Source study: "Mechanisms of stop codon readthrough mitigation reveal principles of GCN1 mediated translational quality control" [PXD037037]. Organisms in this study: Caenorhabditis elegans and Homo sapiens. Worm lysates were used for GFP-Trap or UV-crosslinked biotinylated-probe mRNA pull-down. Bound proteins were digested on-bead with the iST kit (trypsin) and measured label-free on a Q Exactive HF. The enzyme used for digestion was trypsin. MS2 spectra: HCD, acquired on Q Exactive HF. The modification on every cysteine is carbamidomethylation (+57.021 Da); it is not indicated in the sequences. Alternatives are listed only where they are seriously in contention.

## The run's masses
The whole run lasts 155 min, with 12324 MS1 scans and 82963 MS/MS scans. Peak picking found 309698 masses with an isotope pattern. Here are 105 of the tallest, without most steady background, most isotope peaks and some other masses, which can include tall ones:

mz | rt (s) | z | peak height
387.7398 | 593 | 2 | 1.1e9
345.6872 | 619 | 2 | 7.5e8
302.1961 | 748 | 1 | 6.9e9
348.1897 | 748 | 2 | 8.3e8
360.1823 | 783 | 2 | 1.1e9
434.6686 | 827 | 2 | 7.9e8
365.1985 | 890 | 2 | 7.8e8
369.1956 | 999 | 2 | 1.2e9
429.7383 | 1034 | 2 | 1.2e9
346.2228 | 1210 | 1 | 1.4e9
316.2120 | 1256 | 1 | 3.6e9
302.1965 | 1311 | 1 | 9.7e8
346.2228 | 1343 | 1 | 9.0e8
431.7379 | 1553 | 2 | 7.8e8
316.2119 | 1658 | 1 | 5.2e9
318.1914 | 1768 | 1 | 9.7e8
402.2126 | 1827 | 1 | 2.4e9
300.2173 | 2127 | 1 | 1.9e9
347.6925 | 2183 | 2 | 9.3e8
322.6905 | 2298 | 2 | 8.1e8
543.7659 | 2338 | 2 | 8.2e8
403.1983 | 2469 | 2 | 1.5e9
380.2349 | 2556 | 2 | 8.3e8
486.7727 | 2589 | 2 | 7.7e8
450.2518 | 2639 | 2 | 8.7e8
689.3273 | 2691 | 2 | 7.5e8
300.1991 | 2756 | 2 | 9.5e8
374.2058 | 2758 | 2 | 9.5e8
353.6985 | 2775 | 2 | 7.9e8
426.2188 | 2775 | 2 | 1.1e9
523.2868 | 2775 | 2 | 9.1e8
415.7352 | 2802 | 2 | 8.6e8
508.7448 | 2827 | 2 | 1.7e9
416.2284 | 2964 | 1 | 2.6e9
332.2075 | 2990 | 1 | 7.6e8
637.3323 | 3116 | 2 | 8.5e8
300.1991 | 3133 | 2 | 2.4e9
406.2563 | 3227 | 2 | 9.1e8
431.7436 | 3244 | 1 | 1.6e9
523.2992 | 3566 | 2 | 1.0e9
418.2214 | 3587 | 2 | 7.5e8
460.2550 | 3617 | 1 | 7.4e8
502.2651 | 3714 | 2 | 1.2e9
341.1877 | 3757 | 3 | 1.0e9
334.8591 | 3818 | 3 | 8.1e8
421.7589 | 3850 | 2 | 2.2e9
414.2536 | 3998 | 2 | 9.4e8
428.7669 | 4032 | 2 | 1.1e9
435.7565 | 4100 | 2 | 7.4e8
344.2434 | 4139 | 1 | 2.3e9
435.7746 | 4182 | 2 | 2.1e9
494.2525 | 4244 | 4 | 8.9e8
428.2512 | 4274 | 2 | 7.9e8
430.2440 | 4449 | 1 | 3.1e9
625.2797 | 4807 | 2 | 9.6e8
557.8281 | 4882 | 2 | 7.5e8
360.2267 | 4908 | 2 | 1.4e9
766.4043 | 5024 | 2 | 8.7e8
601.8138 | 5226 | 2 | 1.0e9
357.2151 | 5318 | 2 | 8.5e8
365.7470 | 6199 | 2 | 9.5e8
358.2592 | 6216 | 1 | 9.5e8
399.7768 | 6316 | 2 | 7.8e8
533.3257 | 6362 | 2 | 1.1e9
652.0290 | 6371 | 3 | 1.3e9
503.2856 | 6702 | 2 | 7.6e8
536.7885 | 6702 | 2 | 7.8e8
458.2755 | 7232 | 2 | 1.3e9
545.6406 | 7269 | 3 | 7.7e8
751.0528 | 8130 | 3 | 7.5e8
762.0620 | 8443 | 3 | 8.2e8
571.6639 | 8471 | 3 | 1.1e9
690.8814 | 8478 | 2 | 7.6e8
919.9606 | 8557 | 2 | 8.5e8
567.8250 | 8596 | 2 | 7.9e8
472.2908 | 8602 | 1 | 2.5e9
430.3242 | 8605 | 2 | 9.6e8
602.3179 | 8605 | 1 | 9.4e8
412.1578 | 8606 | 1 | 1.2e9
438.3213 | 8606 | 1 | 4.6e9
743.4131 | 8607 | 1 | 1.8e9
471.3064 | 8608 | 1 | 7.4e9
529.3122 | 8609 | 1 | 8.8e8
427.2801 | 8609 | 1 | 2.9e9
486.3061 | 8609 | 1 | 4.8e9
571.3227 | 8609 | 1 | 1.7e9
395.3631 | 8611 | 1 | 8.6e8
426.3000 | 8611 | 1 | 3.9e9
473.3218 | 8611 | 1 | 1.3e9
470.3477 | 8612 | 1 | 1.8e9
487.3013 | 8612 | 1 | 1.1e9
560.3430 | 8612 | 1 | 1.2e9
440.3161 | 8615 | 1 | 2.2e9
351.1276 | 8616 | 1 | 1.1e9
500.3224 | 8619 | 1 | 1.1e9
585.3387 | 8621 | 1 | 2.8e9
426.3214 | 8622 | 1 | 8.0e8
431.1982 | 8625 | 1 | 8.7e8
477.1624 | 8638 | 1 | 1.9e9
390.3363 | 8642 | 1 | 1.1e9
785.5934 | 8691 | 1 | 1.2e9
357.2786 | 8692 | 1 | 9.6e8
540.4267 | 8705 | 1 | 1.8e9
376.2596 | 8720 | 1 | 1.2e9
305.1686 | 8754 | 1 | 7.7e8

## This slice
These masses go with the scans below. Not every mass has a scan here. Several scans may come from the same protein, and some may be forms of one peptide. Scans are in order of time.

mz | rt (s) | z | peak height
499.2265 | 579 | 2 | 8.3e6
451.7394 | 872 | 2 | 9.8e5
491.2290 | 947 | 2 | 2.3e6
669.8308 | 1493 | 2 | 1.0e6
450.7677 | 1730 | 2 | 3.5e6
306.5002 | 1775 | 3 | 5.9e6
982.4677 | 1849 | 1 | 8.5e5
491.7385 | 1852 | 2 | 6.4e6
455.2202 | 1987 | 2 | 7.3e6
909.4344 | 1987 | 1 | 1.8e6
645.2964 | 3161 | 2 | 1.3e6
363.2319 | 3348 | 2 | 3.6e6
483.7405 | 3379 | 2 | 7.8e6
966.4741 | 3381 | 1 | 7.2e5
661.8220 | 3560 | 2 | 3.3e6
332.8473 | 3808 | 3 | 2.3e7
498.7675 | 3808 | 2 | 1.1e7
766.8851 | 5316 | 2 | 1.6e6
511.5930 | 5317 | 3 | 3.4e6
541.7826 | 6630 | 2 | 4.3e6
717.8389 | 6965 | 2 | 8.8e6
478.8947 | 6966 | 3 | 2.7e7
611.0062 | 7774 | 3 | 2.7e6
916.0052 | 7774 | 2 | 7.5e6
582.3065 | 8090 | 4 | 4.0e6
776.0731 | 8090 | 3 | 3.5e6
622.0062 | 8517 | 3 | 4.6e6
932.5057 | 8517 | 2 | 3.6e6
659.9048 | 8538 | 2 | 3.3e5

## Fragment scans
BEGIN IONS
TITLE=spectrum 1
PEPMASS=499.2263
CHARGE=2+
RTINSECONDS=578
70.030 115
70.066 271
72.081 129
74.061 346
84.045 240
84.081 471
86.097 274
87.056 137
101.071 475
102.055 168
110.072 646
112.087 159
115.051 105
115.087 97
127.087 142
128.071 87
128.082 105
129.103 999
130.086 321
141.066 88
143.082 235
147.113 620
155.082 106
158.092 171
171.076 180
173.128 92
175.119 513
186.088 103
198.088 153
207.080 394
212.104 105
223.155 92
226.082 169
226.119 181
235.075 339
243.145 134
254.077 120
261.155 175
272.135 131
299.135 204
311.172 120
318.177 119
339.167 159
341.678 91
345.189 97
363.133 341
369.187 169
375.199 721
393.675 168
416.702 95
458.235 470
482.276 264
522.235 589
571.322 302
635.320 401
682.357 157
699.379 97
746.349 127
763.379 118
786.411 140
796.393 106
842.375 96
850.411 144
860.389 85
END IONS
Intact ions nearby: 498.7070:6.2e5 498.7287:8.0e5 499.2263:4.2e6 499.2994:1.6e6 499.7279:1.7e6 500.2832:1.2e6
Best hit: M(+15.99)SQIM(+15.99)GGNK - 99%
Fragment matches:
y1 147.113
y2 261.155
y3 318.177
y4 375.199
y5 522.235
y6 635.320
y7 763.379
y8 850.411
b2 235.075
b3 363.133
y1-H2O 129.103
y1-NH3 130.086
y2-H2O 243.145
y5-CH4SO 458.235
y6-CH4SO 571.322
y7-CH4SO 699.379
y7-NH3 746.349
y8-CH4SO 786.411
y8-H2O^2+ 416.702
b2-CH4SO 171.076
b3-CH4SO 299.135
a2 207.080
imm(Q-NH3) 84.045
imm(K-NH3) 84.081
imm(L/I) 86.097
imm(N) 87.056
imm(Q) 101.071

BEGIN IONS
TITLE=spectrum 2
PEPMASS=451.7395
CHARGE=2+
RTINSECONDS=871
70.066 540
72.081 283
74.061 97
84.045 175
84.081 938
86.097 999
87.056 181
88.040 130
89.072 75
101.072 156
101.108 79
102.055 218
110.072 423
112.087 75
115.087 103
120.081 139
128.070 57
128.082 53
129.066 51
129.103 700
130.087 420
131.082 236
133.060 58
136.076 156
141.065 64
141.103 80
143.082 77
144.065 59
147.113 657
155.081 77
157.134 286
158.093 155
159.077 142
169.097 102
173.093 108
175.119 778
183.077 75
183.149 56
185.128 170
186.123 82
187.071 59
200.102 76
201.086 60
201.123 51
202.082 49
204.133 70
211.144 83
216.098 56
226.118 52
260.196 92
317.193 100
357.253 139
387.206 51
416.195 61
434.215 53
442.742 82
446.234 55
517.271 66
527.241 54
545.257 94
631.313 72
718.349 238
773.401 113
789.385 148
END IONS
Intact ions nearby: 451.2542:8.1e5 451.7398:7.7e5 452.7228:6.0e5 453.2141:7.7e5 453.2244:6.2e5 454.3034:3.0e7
Best hit: IASNAEAAR - 98%
Fragment matches:
y1 175.119
y3 317.193
y4 446.234
y5 517.271
y6 631.313
y7 718.349
y8 789.385
b2 185.128
y1-NH3 158.093
a2 157.134
imm(E-H2O) 84.045
imm(L/I) 86.097
imm(N) 87.056
imm(E) 102.055
imm(R-NH3) 112.087

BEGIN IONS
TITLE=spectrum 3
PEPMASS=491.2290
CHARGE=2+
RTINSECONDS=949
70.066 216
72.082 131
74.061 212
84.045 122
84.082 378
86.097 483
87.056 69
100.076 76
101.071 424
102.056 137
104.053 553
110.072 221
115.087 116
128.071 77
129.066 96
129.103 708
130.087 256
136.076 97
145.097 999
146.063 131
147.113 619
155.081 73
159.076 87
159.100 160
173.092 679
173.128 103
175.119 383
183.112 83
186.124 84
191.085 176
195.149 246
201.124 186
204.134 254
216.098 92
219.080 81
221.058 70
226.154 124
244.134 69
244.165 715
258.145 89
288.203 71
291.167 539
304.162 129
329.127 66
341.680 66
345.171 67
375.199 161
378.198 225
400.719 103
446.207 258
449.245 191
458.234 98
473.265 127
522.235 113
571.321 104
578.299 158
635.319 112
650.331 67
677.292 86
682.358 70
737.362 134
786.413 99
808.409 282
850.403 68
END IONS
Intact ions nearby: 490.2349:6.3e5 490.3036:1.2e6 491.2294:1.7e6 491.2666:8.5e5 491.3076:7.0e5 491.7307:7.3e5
Relative to scan 1, this peptide measures about 15.99 Da lighter. Recurring here: that scan's y1, y4, y5, y6 and y8. Shifted by that mass: scan 1's b2 to 219.080.
Best hit: MSQIM(+15.99)GGNK - 98%
Fragment matches:
y1 147.113
y4 375.199
y5 522.235
y6 635.319
y8 850.403
b2 219.080
y1-H2O 129.103
y1-NH3 130.087
y5-CH4SO 458.234
y6-CH4SO 571.321
y8-CH4SO 786.413
b3-H2O 329.127
a2 191.085
internal-QIM(+15.99)G 446.207
imm(Q-NH3) 84.045
imm(K-NH3) 84.082
imm(L/I) 86.097
imm(N) 87.056
imm(Q) 101.071
imm(M) 104.053

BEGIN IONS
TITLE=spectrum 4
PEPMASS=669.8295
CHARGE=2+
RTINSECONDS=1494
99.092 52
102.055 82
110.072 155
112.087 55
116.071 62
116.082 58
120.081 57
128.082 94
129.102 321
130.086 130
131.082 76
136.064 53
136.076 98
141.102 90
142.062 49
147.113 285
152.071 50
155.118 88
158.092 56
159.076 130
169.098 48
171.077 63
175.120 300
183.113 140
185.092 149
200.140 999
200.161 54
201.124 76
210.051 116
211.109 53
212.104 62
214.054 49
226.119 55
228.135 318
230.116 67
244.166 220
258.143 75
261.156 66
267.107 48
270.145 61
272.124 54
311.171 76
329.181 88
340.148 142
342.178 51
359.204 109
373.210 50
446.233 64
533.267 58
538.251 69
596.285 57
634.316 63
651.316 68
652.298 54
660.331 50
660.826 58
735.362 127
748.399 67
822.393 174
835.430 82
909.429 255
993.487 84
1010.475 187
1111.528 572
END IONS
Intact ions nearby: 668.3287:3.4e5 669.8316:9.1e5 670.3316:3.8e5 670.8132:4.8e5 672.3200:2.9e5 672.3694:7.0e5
Best hit: NITTSSTTSSPSR - 99%
Fragment matches:
y1 175.120
y3 359.204
y4 446.233
y5 533.267
y6 634.316
y7 735.362
y8 822.393
y9 909.429
y10 1010.475
y11 1111.528
b2 228.135
b3 329.181
y1-NH3 158.092
y3-NH3 342.178
b2-NH3 211.109
b3-H2O 311.171
a2 200.140
parent-H2O^2+ 660.826
internal-SP 185.092
internal-SSP 272.124
imm(R-NH3) 112.087

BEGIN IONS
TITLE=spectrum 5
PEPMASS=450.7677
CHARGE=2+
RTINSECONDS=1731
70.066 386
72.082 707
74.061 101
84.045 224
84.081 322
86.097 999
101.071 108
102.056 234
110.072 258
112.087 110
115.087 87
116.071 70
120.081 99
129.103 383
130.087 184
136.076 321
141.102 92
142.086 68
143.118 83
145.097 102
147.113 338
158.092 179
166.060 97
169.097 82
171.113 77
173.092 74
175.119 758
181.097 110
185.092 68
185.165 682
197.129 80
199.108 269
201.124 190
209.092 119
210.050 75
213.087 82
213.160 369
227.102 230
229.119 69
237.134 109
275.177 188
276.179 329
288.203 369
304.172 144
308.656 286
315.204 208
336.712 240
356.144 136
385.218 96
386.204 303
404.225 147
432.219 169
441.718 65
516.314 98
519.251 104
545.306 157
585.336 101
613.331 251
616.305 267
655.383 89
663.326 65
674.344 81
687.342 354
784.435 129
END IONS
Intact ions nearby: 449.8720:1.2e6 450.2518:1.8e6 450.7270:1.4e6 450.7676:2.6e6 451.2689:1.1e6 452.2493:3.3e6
Best hit: no reliable match

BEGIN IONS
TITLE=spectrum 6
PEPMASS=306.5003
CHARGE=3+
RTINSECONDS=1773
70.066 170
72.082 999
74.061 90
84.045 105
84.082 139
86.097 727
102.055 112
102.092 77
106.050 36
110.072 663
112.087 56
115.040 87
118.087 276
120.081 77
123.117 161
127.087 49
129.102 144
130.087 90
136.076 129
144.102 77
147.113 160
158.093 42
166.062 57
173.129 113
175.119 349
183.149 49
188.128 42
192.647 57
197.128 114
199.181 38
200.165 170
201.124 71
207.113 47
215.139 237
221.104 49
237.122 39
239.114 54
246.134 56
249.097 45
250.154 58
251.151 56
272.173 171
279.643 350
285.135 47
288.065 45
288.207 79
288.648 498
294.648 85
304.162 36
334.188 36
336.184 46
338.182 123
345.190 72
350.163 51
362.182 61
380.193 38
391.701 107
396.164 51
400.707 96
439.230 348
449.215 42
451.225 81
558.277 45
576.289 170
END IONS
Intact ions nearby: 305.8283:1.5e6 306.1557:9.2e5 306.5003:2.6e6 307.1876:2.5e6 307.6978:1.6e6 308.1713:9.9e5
Best hit: VELHTYR - 99%
Fragment matches:
y1 175.119
y2 338.182
y3 439.230
y4 576.289
y4^2+ 288.648
y5^2+ 345.190
y1-NH3 158.093
y4-H2O 558.277
y4-H2O^2+ 279.643
y5-H2O^2+ 336.184
y6-H2O^2+ 400.707
a2 201.124
internal-HT-H2O 221.104
internal-HT 239.114
internal-LH 251.151
internal-ELH-H2O 362.182
internal-ELH 380.193
imm(V) 72.082
imm(T) 74.061
imm(E-H2O) 84.045
imm(L/I) 86.097
imm(E) 102.055
imm(H) 110.072
imm(R-NH3) 112.087
imm(Y) 136.076

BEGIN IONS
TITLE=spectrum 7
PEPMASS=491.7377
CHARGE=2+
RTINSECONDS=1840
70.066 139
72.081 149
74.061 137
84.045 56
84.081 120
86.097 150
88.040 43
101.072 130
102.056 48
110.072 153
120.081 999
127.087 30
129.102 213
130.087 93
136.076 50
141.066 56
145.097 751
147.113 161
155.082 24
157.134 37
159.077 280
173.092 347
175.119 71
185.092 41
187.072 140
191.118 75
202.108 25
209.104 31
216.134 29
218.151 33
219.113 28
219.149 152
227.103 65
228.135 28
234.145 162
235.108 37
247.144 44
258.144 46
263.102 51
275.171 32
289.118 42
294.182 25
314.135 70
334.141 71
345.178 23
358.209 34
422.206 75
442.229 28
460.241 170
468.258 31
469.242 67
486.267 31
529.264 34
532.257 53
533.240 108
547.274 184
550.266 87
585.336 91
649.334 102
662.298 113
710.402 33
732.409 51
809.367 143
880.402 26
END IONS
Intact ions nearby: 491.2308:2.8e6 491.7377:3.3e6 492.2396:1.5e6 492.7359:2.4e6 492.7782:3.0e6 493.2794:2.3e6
Best hit: DAFVQM(+15.99)QK - 99%
Fragment matches:
y1 147.113
y2 275.171
y3 422.206
y4 550.266
y5 649.334
b2 187.072
b3 334.141
y1-H2O 129.102
y1-NH3 130.087
y2-NH3 258.144
y3-CH4SO 358.209
y4-CH4SO 486.267
y4-H2O 532.257
y4-NH3 533.240
y5-CH4SO 585.336
y6-CH4SO 732.409
a1 88.040
a2 159.077
imm(V) 72.081
imm(Q-NH3) 84.045
imm(K-NH3) 84.081
imm(Q) 101.072
imm(F) 120.081

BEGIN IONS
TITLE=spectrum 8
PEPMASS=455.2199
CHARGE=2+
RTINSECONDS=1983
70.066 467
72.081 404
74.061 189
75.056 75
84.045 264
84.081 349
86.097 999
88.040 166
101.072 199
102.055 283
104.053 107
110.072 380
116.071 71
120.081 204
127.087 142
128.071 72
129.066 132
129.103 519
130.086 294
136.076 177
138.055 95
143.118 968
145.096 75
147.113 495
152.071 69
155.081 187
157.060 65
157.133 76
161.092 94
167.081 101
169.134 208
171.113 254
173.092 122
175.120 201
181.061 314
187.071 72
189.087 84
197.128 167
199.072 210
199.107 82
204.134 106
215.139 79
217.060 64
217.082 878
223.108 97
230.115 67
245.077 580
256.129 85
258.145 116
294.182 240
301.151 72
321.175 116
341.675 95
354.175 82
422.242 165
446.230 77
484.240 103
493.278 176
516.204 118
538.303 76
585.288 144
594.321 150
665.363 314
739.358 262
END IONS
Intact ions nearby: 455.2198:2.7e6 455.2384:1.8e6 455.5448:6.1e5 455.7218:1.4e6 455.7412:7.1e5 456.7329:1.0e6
Best hit: DEATAGAFK - 99%
Fragment matches:
y1 147.113
y2 294.182
y4 422.242
y5 493.278
y6 594.321
y7 665.363
b2 245.077
y1-H2O 129.103
y1-NH3 130.086
a1 88.040
a2 217.082
internal-TAG 230.115
internal-ATAG 301.151
imm(T) 74.061
imm(E-H2O) 84.045
imm(K-NH3) 84.081
imm(E) 102.055
imm(F) 120.081

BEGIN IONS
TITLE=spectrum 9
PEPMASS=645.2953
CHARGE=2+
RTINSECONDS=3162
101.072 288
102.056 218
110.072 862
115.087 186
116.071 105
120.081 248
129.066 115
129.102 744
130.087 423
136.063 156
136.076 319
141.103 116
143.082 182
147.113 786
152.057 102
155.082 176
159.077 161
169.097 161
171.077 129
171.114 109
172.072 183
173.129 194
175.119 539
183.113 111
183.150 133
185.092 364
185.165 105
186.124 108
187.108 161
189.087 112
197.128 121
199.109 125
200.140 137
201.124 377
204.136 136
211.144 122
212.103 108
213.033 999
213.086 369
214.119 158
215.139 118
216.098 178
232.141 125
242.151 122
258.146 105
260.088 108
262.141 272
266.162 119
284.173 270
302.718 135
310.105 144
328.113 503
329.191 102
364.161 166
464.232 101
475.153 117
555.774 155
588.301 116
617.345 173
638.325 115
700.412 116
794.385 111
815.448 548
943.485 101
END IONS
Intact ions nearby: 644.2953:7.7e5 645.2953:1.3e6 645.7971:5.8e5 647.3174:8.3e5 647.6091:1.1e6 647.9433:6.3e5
Best hit: DPDM(+15.99)PTVSFHK - 98%
Fragment matches:
y1 147.113
y2 284.173
y5 617.345
y7 815.448
b2 213.086
b3 328.113
b4 475.153
y1-H2O 129.102
y1-NH3 130.087
y2-H2O 266.162
b3-H2O 310.105
a2 185.092
imm(H) 110.072
imm(F) 120.081

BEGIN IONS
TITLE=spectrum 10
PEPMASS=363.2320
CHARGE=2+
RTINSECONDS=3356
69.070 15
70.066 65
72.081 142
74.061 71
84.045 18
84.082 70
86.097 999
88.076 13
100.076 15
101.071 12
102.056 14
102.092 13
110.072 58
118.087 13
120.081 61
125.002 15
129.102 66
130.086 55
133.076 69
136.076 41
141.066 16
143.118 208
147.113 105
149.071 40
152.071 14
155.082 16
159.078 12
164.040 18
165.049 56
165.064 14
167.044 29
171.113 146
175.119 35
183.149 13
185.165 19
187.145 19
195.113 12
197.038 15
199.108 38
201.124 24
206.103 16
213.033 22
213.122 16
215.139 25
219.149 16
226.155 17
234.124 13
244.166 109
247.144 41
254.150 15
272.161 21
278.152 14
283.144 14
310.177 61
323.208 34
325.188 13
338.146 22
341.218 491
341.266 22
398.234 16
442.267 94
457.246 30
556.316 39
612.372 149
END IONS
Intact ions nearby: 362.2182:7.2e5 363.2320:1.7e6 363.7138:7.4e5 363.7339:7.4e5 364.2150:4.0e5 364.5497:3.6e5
Best hit: LGITPPK - 95%
Fragment matches:
y1 147.113
y2 244.166
y3 341.218
y4 442.267
y6 612.372
b2 171.113
y1-H2O 129.102
y1-NH3 130.086
y2-H2O 226.155
y3-H2O 323.208
y4-NH3^2+ 213.122
a2 143.118
internal-IT-CO 187.145
internal-PP 195.113
internal-TP 199.108
internal-IT 215.139
internal-GIT-H2O 254.150
internal-GIT 272.161
imm(P) 70.066
imm(T) 74.061
imm(K-NH3) 84.082
imm(L/I) 86.097

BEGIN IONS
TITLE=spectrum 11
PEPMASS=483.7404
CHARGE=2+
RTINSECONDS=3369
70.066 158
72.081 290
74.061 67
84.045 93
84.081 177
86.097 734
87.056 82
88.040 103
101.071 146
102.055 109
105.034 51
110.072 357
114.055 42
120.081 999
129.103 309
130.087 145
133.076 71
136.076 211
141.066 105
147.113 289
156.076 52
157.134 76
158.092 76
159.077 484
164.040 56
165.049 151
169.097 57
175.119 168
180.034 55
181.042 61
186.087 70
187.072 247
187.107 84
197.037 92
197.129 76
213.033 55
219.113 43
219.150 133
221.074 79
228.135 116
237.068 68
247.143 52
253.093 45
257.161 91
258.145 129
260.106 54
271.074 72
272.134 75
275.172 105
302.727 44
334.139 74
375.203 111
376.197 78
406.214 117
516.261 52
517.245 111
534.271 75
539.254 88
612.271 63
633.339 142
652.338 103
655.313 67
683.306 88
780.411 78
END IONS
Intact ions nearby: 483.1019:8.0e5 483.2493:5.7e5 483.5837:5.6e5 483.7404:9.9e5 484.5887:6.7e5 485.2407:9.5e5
Against scan 7, the neutral mass is about 15.99 Da lighter. Shared peaks include scan 7's b2, b3, y1 and y2. Shifted by that mass: that scan's y3 to 406.214, y4 to 534.271, y5 to 633.339.
Best hit: DAFVQMQK - 99%
Fragment matches:
y1 147.113
y2 275.172
y3 406.214
y4 534.271
y5 633.339
y6 780.411
b2 187.072
b3 334.139
y1-H2O 129.103
y1-NH3 130.087
y2-H2O 257.161
y2-NH3 258.145
y4-H2O 516.261
y4-NH3 517.245
a1 88.040
a2 159.077
internal-FVQ 375.203
imm(V) 72.081
imm(Q-NH3) 84.045
imm(K-NH3) 84.081
imm(Q) 101.071
imm(F) 120.081

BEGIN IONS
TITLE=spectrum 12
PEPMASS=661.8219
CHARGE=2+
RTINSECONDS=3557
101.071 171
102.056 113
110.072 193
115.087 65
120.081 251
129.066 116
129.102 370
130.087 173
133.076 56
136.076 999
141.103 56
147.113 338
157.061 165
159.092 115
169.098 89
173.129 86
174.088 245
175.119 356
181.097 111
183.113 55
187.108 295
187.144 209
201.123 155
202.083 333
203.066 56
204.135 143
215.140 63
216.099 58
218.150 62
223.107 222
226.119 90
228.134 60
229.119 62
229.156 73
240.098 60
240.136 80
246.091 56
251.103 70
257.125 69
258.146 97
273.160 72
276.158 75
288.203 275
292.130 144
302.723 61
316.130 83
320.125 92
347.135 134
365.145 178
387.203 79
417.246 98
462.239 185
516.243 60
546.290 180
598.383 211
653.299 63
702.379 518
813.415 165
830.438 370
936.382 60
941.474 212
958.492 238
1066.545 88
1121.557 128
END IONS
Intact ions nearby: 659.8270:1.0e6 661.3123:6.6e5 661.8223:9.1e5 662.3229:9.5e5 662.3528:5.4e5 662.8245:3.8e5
Best hit: NSYQQGVEELR - 99%
Fragment matches:
y1 175.119
y2 288.203
y3 417.246
y4 546.290
y6 702.379
y7 830.438
y8 958.492
y9 1121.557
b2 202.083
b3 365.145
y7-NH3 813.415
y8-NH3 941.474
b3-H2O 347.135
a2 174.088
parent-NH3^2+ 653.299
internal-VE-CO 201.123
internal-SY-CO 223.107
internal-VE 229.119
internal-SY 251.103
internal-QQ 257.125
internal-YQ 292.130
imm(Q) 101.071
imm(E) 102.056
imm(Y) 136.076

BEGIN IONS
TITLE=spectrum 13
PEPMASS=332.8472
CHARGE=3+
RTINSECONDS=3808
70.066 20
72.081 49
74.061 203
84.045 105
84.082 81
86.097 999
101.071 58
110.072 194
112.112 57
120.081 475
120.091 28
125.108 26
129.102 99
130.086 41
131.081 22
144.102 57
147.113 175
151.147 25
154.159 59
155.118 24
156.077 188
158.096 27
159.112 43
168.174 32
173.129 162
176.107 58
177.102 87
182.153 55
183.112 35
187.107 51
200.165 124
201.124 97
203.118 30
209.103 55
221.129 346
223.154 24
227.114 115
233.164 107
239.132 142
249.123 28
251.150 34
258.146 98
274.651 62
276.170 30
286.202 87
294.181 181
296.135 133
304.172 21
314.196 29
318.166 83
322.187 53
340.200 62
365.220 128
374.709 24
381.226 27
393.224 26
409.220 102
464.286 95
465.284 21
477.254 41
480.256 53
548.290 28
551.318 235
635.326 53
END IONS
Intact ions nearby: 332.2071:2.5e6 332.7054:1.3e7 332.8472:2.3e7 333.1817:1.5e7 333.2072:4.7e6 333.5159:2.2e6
Best hit: TFLSAHIAH - 99%
Fragment matches:
y1 156.077
y2 227.114
y3 340.200
y4 477.254
y4^2+ 239.132
y5 548.290
y5^2+ 274.651
y6 635.326
y6^2+ 318.166
y7^2+ 374.709
b2 249.123
y2-H2O 209.103
y3-H2O 322.187
a1 74.061
a2 221.129
internal-LS-CO 173.129
internal-LS-H2O 183.112
internal-LS 201.124
internal-HI-CO 223.154
internal-HI 251.150
internal-SAH 296.135
internal-AHIA 393.224
internal-LSAH 409.220
imm(L/I) 86.097
imm(H) 110.072
imm(F) 120.081

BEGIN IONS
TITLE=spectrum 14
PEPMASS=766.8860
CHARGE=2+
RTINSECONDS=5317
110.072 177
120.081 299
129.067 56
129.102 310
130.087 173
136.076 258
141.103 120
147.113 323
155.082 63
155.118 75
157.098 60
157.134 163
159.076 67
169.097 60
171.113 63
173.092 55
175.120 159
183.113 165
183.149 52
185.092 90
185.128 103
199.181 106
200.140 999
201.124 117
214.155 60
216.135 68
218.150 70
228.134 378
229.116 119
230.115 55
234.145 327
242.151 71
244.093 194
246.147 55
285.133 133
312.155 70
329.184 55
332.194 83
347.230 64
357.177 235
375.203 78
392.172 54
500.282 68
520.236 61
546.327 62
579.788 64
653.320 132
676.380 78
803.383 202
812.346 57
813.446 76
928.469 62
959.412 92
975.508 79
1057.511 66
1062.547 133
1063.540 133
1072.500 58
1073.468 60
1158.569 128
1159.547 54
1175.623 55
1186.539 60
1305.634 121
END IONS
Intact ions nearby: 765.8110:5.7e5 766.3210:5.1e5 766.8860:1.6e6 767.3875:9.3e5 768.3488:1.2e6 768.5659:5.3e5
Best hit: NIFTEDHSELISK - 99%
Fragment matches:
y1 147.113
y2 234.145
y3 347.230
y7 813.446
y8 928.469
y9 1057.511
y10 1158.569
y10^2+ 579.788
y11 1305.634
y11^2+ 653.320
b2 228.134
b3 375.203
b10 1186.539
y1-H2O 129.102
y1-NH3 130.087
y2-H2O 216.135
a2 200.140
internal-IS-H2O 183.113
internal-IS 201.124
imm(H) 110.072
imm(F) 120.081

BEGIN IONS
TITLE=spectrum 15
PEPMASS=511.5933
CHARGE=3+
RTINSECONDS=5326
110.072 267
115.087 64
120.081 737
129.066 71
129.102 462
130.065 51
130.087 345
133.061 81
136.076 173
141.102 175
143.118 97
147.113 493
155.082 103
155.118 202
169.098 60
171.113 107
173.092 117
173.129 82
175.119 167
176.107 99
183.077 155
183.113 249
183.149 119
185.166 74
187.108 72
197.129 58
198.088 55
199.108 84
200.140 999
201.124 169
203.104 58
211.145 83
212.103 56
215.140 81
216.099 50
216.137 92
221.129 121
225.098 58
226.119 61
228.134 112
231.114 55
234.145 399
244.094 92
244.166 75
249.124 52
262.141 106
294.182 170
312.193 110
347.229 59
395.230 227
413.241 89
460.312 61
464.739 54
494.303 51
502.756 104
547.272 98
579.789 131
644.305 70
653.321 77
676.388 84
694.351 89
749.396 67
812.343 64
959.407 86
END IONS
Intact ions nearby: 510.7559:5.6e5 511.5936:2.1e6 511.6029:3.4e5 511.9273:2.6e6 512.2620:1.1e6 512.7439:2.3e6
The same neutral mass as scan 14, at another charge and at about the same time. The peaks in common include that scan's b2, y1, y2, y3, y10^2+ and y11^2+.
Best hit: NIFTEDHSELISK - 99%
Fragment matches:
y1 147.113
y2 234.145
y3 347.229
y4 460.312
y6 676.388
y8^2+ 464.739
y10^2+ 579.789
y11^2+ 653.321
b2 228.134
y1-H2O 129.102
y1-NH3 130.087
y2-H2O 216.137
a2 200.140
internal-IS-CO 173.129
internal-IS-H2O 183.113
internal-IS 201.124
internal-FT-CO 221.129
internal-HS 225.098
internal-FT-H2O 231.114
internal-FT 249.124
imm(H) 110.072
imm(F) 120.081

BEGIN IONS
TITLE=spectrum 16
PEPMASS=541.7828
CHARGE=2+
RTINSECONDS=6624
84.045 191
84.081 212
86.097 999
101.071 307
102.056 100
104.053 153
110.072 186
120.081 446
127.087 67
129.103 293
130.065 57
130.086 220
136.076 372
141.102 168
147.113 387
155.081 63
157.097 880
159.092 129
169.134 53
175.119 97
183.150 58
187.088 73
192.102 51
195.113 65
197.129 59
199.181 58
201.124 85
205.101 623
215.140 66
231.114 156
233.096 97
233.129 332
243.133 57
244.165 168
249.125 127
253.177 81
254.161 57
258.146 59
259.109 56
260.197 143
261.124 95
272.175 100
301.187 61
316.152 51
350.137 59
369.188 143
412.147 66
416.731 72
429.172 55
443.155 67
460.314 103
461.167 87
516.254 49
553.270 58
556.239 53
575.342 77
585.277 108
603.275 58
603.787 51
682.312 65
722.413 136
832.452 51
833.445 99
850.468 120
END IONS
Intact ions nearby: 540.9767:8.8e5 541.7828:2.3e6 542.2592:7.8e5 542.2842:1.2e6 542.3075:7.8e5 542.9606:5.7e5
Best hit: TMQFDSLIK - 99%
Fragment matches:
y1 147.113
y2 260.197
y4 460.314
y5 575.342
y6 722.413
y7 850.468
b2 233.096
y1-H2O 129.103
y1-NH3 130.086
y7-H2O 832.452
y7-NH3 833.445
y7-H2O^2+ 416.731
a2 205.101
internal-DSL 316.152
internal-FDS 350.137
imm(Q-NH3) 84.045
imm(K-NH3) 84.081
imm(L/I) 86.097
imm(Q) 101.071
imm(M) 104.053
imm(F) 120.081

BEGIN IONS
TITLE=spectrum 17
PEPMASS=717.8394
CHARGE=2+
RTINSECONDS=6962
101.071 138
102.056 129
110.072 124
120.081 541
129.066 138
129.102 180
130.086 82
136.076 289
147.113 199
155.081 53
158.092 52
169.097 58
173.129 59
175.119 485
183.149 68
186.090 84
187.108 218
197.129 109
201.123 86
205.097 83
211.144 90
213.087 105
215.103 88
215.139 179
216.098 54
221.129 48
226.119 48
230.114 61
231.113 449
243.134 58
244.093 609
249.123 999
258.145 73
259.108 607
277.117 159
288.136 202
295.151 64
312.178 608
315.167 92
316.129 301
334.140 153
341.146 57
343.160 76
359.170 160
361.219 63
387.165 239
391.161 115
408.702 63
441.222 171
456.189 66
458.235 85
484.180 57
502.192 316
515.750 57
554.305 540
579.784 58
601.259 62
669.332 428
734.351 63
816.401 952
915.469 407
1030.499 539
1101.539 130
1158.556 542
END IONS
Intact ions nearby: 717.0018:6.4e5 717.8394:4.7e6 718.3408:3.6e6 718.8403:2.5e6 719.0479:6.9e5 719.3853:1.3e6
Best hit: EFGADVFDLEHR - 99%
Fragment matches:
y1 175.119
y2 312.178
y3 441.222
y4 554.305
y5 669.332
y6 816.401
y6^2+ 408.702
y7 915.469
y7^2+ 458.235
y8 1030.499
y8^2+ 515.750
y9 1101.539
y10 1158.556
y10^2+ 579.784
b2 277.117
b3 334.140
y1-NH3 158.092
y2-NH3 295.151
b2-H2O 259.108
b3-H2O 316.129
b4-H2O 387.165
b5-H2O 502.192
b6-H2O 601.259
a1 102.056
a2 249.123
internal-GA-CO 101.071
internal-GA 129.066
internal-DV-CO 187.108
internal-FG 205.097
internal-DV 215.103
internal-LE-CO 215.139
internal-LE 243.134
internal-GAD 244.093
internal-GADV 343.160
internal-FGAD 391.161
imm(H) 110.072
imm(F) 120.081

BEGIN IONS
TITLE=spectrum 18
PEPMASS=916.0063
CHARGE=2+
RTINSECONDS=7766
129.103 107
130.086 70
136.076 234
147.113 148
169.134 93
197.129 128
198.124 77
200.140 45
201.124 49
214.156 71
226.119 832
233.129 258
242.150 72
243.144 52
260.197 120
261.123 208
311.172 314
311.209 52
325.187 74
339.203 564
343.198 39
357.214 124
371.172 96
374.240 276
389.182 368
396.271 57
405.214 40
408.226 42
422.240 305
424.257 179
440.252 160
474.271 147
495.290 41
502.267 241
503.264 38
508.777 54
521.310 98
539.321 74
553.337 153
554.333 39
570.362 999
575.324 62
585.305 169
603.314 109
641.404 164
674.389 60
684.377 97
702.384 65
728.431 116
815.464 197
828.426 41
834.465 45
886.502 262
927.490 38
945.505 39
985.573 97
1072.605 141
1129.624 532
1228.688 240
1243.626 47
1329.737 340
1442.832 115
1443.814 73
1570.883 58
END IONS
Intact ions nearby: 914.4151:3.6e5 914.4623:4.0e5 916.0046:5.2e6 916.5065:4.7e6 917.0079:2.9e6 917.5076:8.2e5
Best hit: YPQLTVGSVASSAPVNLK - 99%
Fragment matches:
y1 147.113
y2 260.197
y3 374.240
y5 570.362
y6 641.404
y7 728.431
y8 815.464
y9 886.502
y10 985.573
y11 1072.605
y12 1129.624
y13 1228.688
y14 1329.737
y15 1442.832
y16 1570.883
y17^2+ 834.465
b2 261.123
b3 389.182
b4 502.267
b5 603.314
b6 702.384
b9 945.505
y1-H2O 129.103
y1-NH3 130.086
y3-NH3 357.214
y5-NH3 553.337
b3-H2O 371.172
b5-H2O 585.305
b6-H2O 684.377
b8-H2O 828.426
b9-H2O 927.490
b13-H2O 1243.626
a2 233.129
a4 474.271
a6 674.389
internal-PV-CO 169.134
internal-PV 197.129
internal-PQ-CO 198.124
internal-TV 201.124
internal-QL-CO 214.156
internal-PQ 226.119
internal-QL 242.150
internal-PVN 311.172
internal-QLT-H2O 325.187
internal-PQL 339.203
internal-QLT 343.198
internal-PVNL 424.257
internal-PQLT 440.252
internal-PQLTV 539.321
imm(Y) 136.076

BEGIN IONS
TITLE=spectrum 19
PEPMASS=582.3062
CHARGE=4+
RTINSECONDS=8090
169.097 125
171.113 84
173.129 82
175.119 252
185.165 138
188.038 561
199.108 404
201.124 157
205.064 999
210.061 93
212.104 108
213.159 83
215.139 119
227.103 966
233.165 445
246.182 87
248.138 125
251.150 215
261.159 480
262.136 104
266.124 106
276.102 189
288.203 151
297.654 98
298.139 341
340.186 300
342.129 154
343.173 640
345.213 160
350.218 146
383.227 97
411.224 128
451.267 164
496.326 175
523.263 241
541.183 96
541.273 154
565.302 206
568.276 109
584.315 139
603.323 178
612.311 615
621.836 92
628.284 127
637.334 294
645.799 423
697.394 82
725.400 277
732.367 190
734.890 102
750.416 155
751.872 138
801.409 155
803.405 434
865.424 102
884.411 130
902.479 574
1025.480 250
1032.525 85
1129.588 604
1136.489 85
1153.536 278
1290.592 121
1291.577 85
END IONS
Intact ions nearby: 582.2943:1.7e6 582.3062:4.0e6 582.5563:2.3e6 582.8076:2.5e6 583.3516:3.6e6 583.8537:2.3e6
Best hit: RADPTALVVLHQCDLGEYLR - 99%
Fragment matches:
y1 175.119
y2 288.203
y3 451.267
y5 637.334
y6 750.416
y8 1025.480
y9 1153.536
y10 1290.592
y10^2+ 645.799
y12^2+ 751.872
y13^2+ 801.409
b3 343.173
b5 541.273
b6 612.311
b7 725.400
b4-NH3^2+ 212.104
b5-H2O 523.263
b5-H2O^2+ 262.136
b6-H2O^2+ 297.654
a6 584.315
internal-VLH 350.218
internal-PTAL 383.227
internal-HQCD 541.183

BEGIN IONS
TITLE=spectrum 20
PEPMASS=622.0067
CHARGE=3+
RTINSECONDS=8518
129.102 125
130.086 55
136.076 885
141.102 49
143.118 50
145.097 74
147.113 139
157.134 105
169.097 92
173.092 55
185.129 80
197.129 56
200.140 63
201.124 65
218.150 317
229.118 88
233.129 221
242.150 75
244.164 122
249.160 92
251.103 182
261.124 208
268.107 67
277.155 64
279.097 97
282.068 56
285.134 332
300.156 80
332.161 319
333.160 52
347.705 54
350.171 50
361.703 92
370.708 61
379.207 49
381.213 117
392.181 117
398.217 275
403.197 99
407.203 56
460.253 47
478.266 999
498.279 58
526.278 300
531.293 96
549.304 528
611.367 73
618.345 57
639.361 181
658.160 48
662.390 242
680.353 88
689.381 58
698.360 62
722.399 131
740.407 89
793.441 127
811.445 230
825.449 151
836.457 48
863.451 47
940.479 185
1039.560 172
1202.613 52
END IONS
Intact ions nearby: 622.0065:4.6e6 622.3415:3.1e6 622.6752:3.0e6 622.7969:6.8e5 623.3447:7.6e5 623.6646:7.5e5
Best hit: FHLQITALDYLAPYAK - 99%
Fragment matches:
y1 147.113
y2 218.150
y3 381.213
y4 478.266
y5 549.304
y6 662.390
y7 825.449
y8 940.479
b2 285.134
b3 398.217
b4 526.278
b5 639.361
b6 740.407
b6^2+ 370.708
b7 811.445
b9 1039.560
b10 1202.613
y1-H2O 129.102
y1-NH3 130.086
y2-H2O 200.140
y2-NH3 201.124
y4-H2O 460.253
b6-H2O 722.399
b6-H2O^2+ 361.703
b7-H2O 793.441
a4 498.279
a5 611.367
internal-AP-CO 141.102
internal-TA-CO 145.097
internal-AL-CO 157.134
internal-AP 169.097
internal-TA 173.092
internal-AL 185.129
internal-LD 229.118
internal-PY-CO 233.129
internal-LQ 242.150
internal-YL-CO 249.160
internal-DY-CO 251.103
internal-PY 261.124
internal-YL 277.155
internal-DY 279.097
internal-ALD 300.156
internal-APY 332.161
internal-HLQ 379.207
internal-LDY 392.181
internal-APYA 403.197
imm(Y) 136.076

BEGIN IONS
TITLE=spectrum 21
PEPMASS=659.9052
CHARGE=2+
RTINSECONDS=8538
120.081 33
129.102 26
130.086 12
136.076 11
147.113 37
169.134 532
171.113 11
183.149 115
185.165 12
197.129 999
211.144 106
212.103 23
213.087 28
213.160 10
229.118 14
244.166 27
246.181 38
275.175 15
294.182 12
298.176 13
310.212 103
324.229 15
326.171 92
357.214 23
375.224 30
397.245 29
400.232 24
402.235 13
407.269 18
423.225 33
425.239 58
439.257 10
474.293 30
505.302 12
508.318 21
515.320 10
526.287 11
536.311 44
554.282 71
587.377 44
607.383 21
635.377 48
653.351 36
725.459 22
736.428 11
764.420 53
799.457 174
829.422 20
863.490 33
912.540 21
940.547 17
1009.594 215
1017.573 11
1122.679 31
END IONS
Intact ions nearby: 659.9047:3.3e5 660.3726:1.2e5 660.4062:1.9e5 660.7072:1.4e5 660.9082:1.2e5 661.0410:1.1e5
Best hit: PVIPLPDLVEVK - 99%
Fragment matches:
y1 147.113
y2 246.181
y3 375.224
y4 474.293
y5 587.377
y7 799.457
y7^2+ 400.232
y8 912.540
y9 1009.594
y9^2+ 505.302
y10 1122.679
b2 197.129
b3 310.212
b4 407.269
y1-H2O 129.102
y1-NH3 130.086
y3-H2O 357.214
a2 169.134
internal-IP-CO 183.149
internal-VI-CO 185.165
internal-IP 211.144
internal-PD 213.087
internal-VI 213.160
internal-DL 229.118
internal-IPL 324.229
internal-LPD 326.171
internal-PLPD 423.225
internal-PDLV 425.239
internal-LPDL 439.257
internal-PLPDL 536.311
internal-PDLVE 554.282
internal-PLPDLV 635.377
internal-PDLVEV 653.351

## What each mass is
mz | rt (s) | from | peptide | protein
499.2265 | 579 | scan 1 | M(+15.99)SQIM(+15.99)GGNK | F56F10.1
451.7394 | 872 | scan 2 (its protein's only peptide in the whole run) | IASNAEAAR | C18C4.7 (rests on one peptide)
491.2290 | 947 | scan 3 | MSQIM(+15.99)GGNK | F56F10.1
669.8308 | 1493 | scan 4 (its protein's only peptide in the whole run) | NITTSSTTSSPSR | ipla-2 (rests on one peptide)
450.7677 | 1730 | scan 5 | unknown | -
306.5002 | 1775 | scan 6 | VELHTYR | ath-1
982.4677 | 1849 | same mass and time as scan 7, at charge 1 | DAFVQM(+15.99)QK | F56F10.1
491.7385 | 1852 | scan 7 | DAFVQM(+15.99)QK | F56F10.1
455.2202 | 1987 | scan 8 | DEATAGAFK | npp-9
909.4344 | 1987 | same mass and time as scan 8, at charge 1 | DEATAGAFK | npp-9
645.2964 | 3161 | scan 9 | DPDM(+15.99)PTVSFHK | ced-1
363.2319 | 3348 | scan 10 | LGITPPK | cpn-4
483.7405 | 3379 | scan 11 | DAFVQMQK | F56F10.1
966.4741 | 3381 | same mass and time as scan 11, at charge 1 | DAFVQMQK | F56F10.1
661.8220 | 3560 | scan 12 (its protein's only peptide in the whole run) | NSYQQGVEELR | rle-1 (rests on one peptide)
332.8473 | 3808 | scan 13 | TFLSAHIAH | ath-1
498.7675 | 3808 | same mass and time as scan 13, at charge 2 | TFLSAHIAH | ath-1
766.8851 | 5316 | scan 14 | NIFTEDHSELISK | ced-4
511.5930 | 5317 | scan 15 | NIFTEDHSELISK | ced-4
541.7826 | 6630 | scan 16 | TMQFDSLIK | npp-9
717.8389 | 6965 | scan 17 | EFGADVFDLEHR | F56F10.1
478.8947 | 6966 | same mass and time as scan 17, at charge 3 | EFGADVFDLEHR | F56F10.1
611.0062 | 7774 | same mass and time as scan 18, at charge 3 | YPQLTVGSVASSAPVNLK | F56F10.1
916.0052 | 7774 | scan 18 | YPQLTVGSVASSAPVNLK | F56F10.1
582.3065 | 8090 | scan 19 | RADPTALVVLHQCDLGEYLR | C43E11.9
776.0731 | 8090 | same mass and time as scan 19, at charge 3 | RADPTALVVLHQCDLGEYLR | C43E11.9
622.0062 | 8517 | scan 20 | FHLQITALDYLAPYAK | C43E11.9
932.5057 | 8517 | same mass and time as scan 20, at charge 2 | FHLQITALDYLAPYAK | C43E11.9
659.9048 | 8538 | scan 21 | PVIPLPDLVEVK | npp-9

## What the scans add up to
- Scans 1, 3, 7, 11, 17 and 18: 4 peptides of Putative serine protease F56F10.1 (F56F10.1, P90893). These scans cover residues 119-130, 195-212, 239-246 and 420-428 of its 540 residues.
- Scans 6 and 13: 2 peptides of palmitoyl-protein hydrolase (ath-1, A0A061ACY0). These scans cover residues 274-280 and 296-304 of its 304 residues.
- Scans 8, 16 and 21: 3 peptides of Nuclear Pore complex Protein (npp-9, Q86G90). These scans cover residues 23-31, 257-268 and 866-874 of its 884 residues.
- Scans 19 and 20: 2 peptides of 60S ribosome subunit biogenesis protein NIP7 homolog (C43E11.9, P91154). These scans cover residues 79-94 and 155-174 of its 180 residues.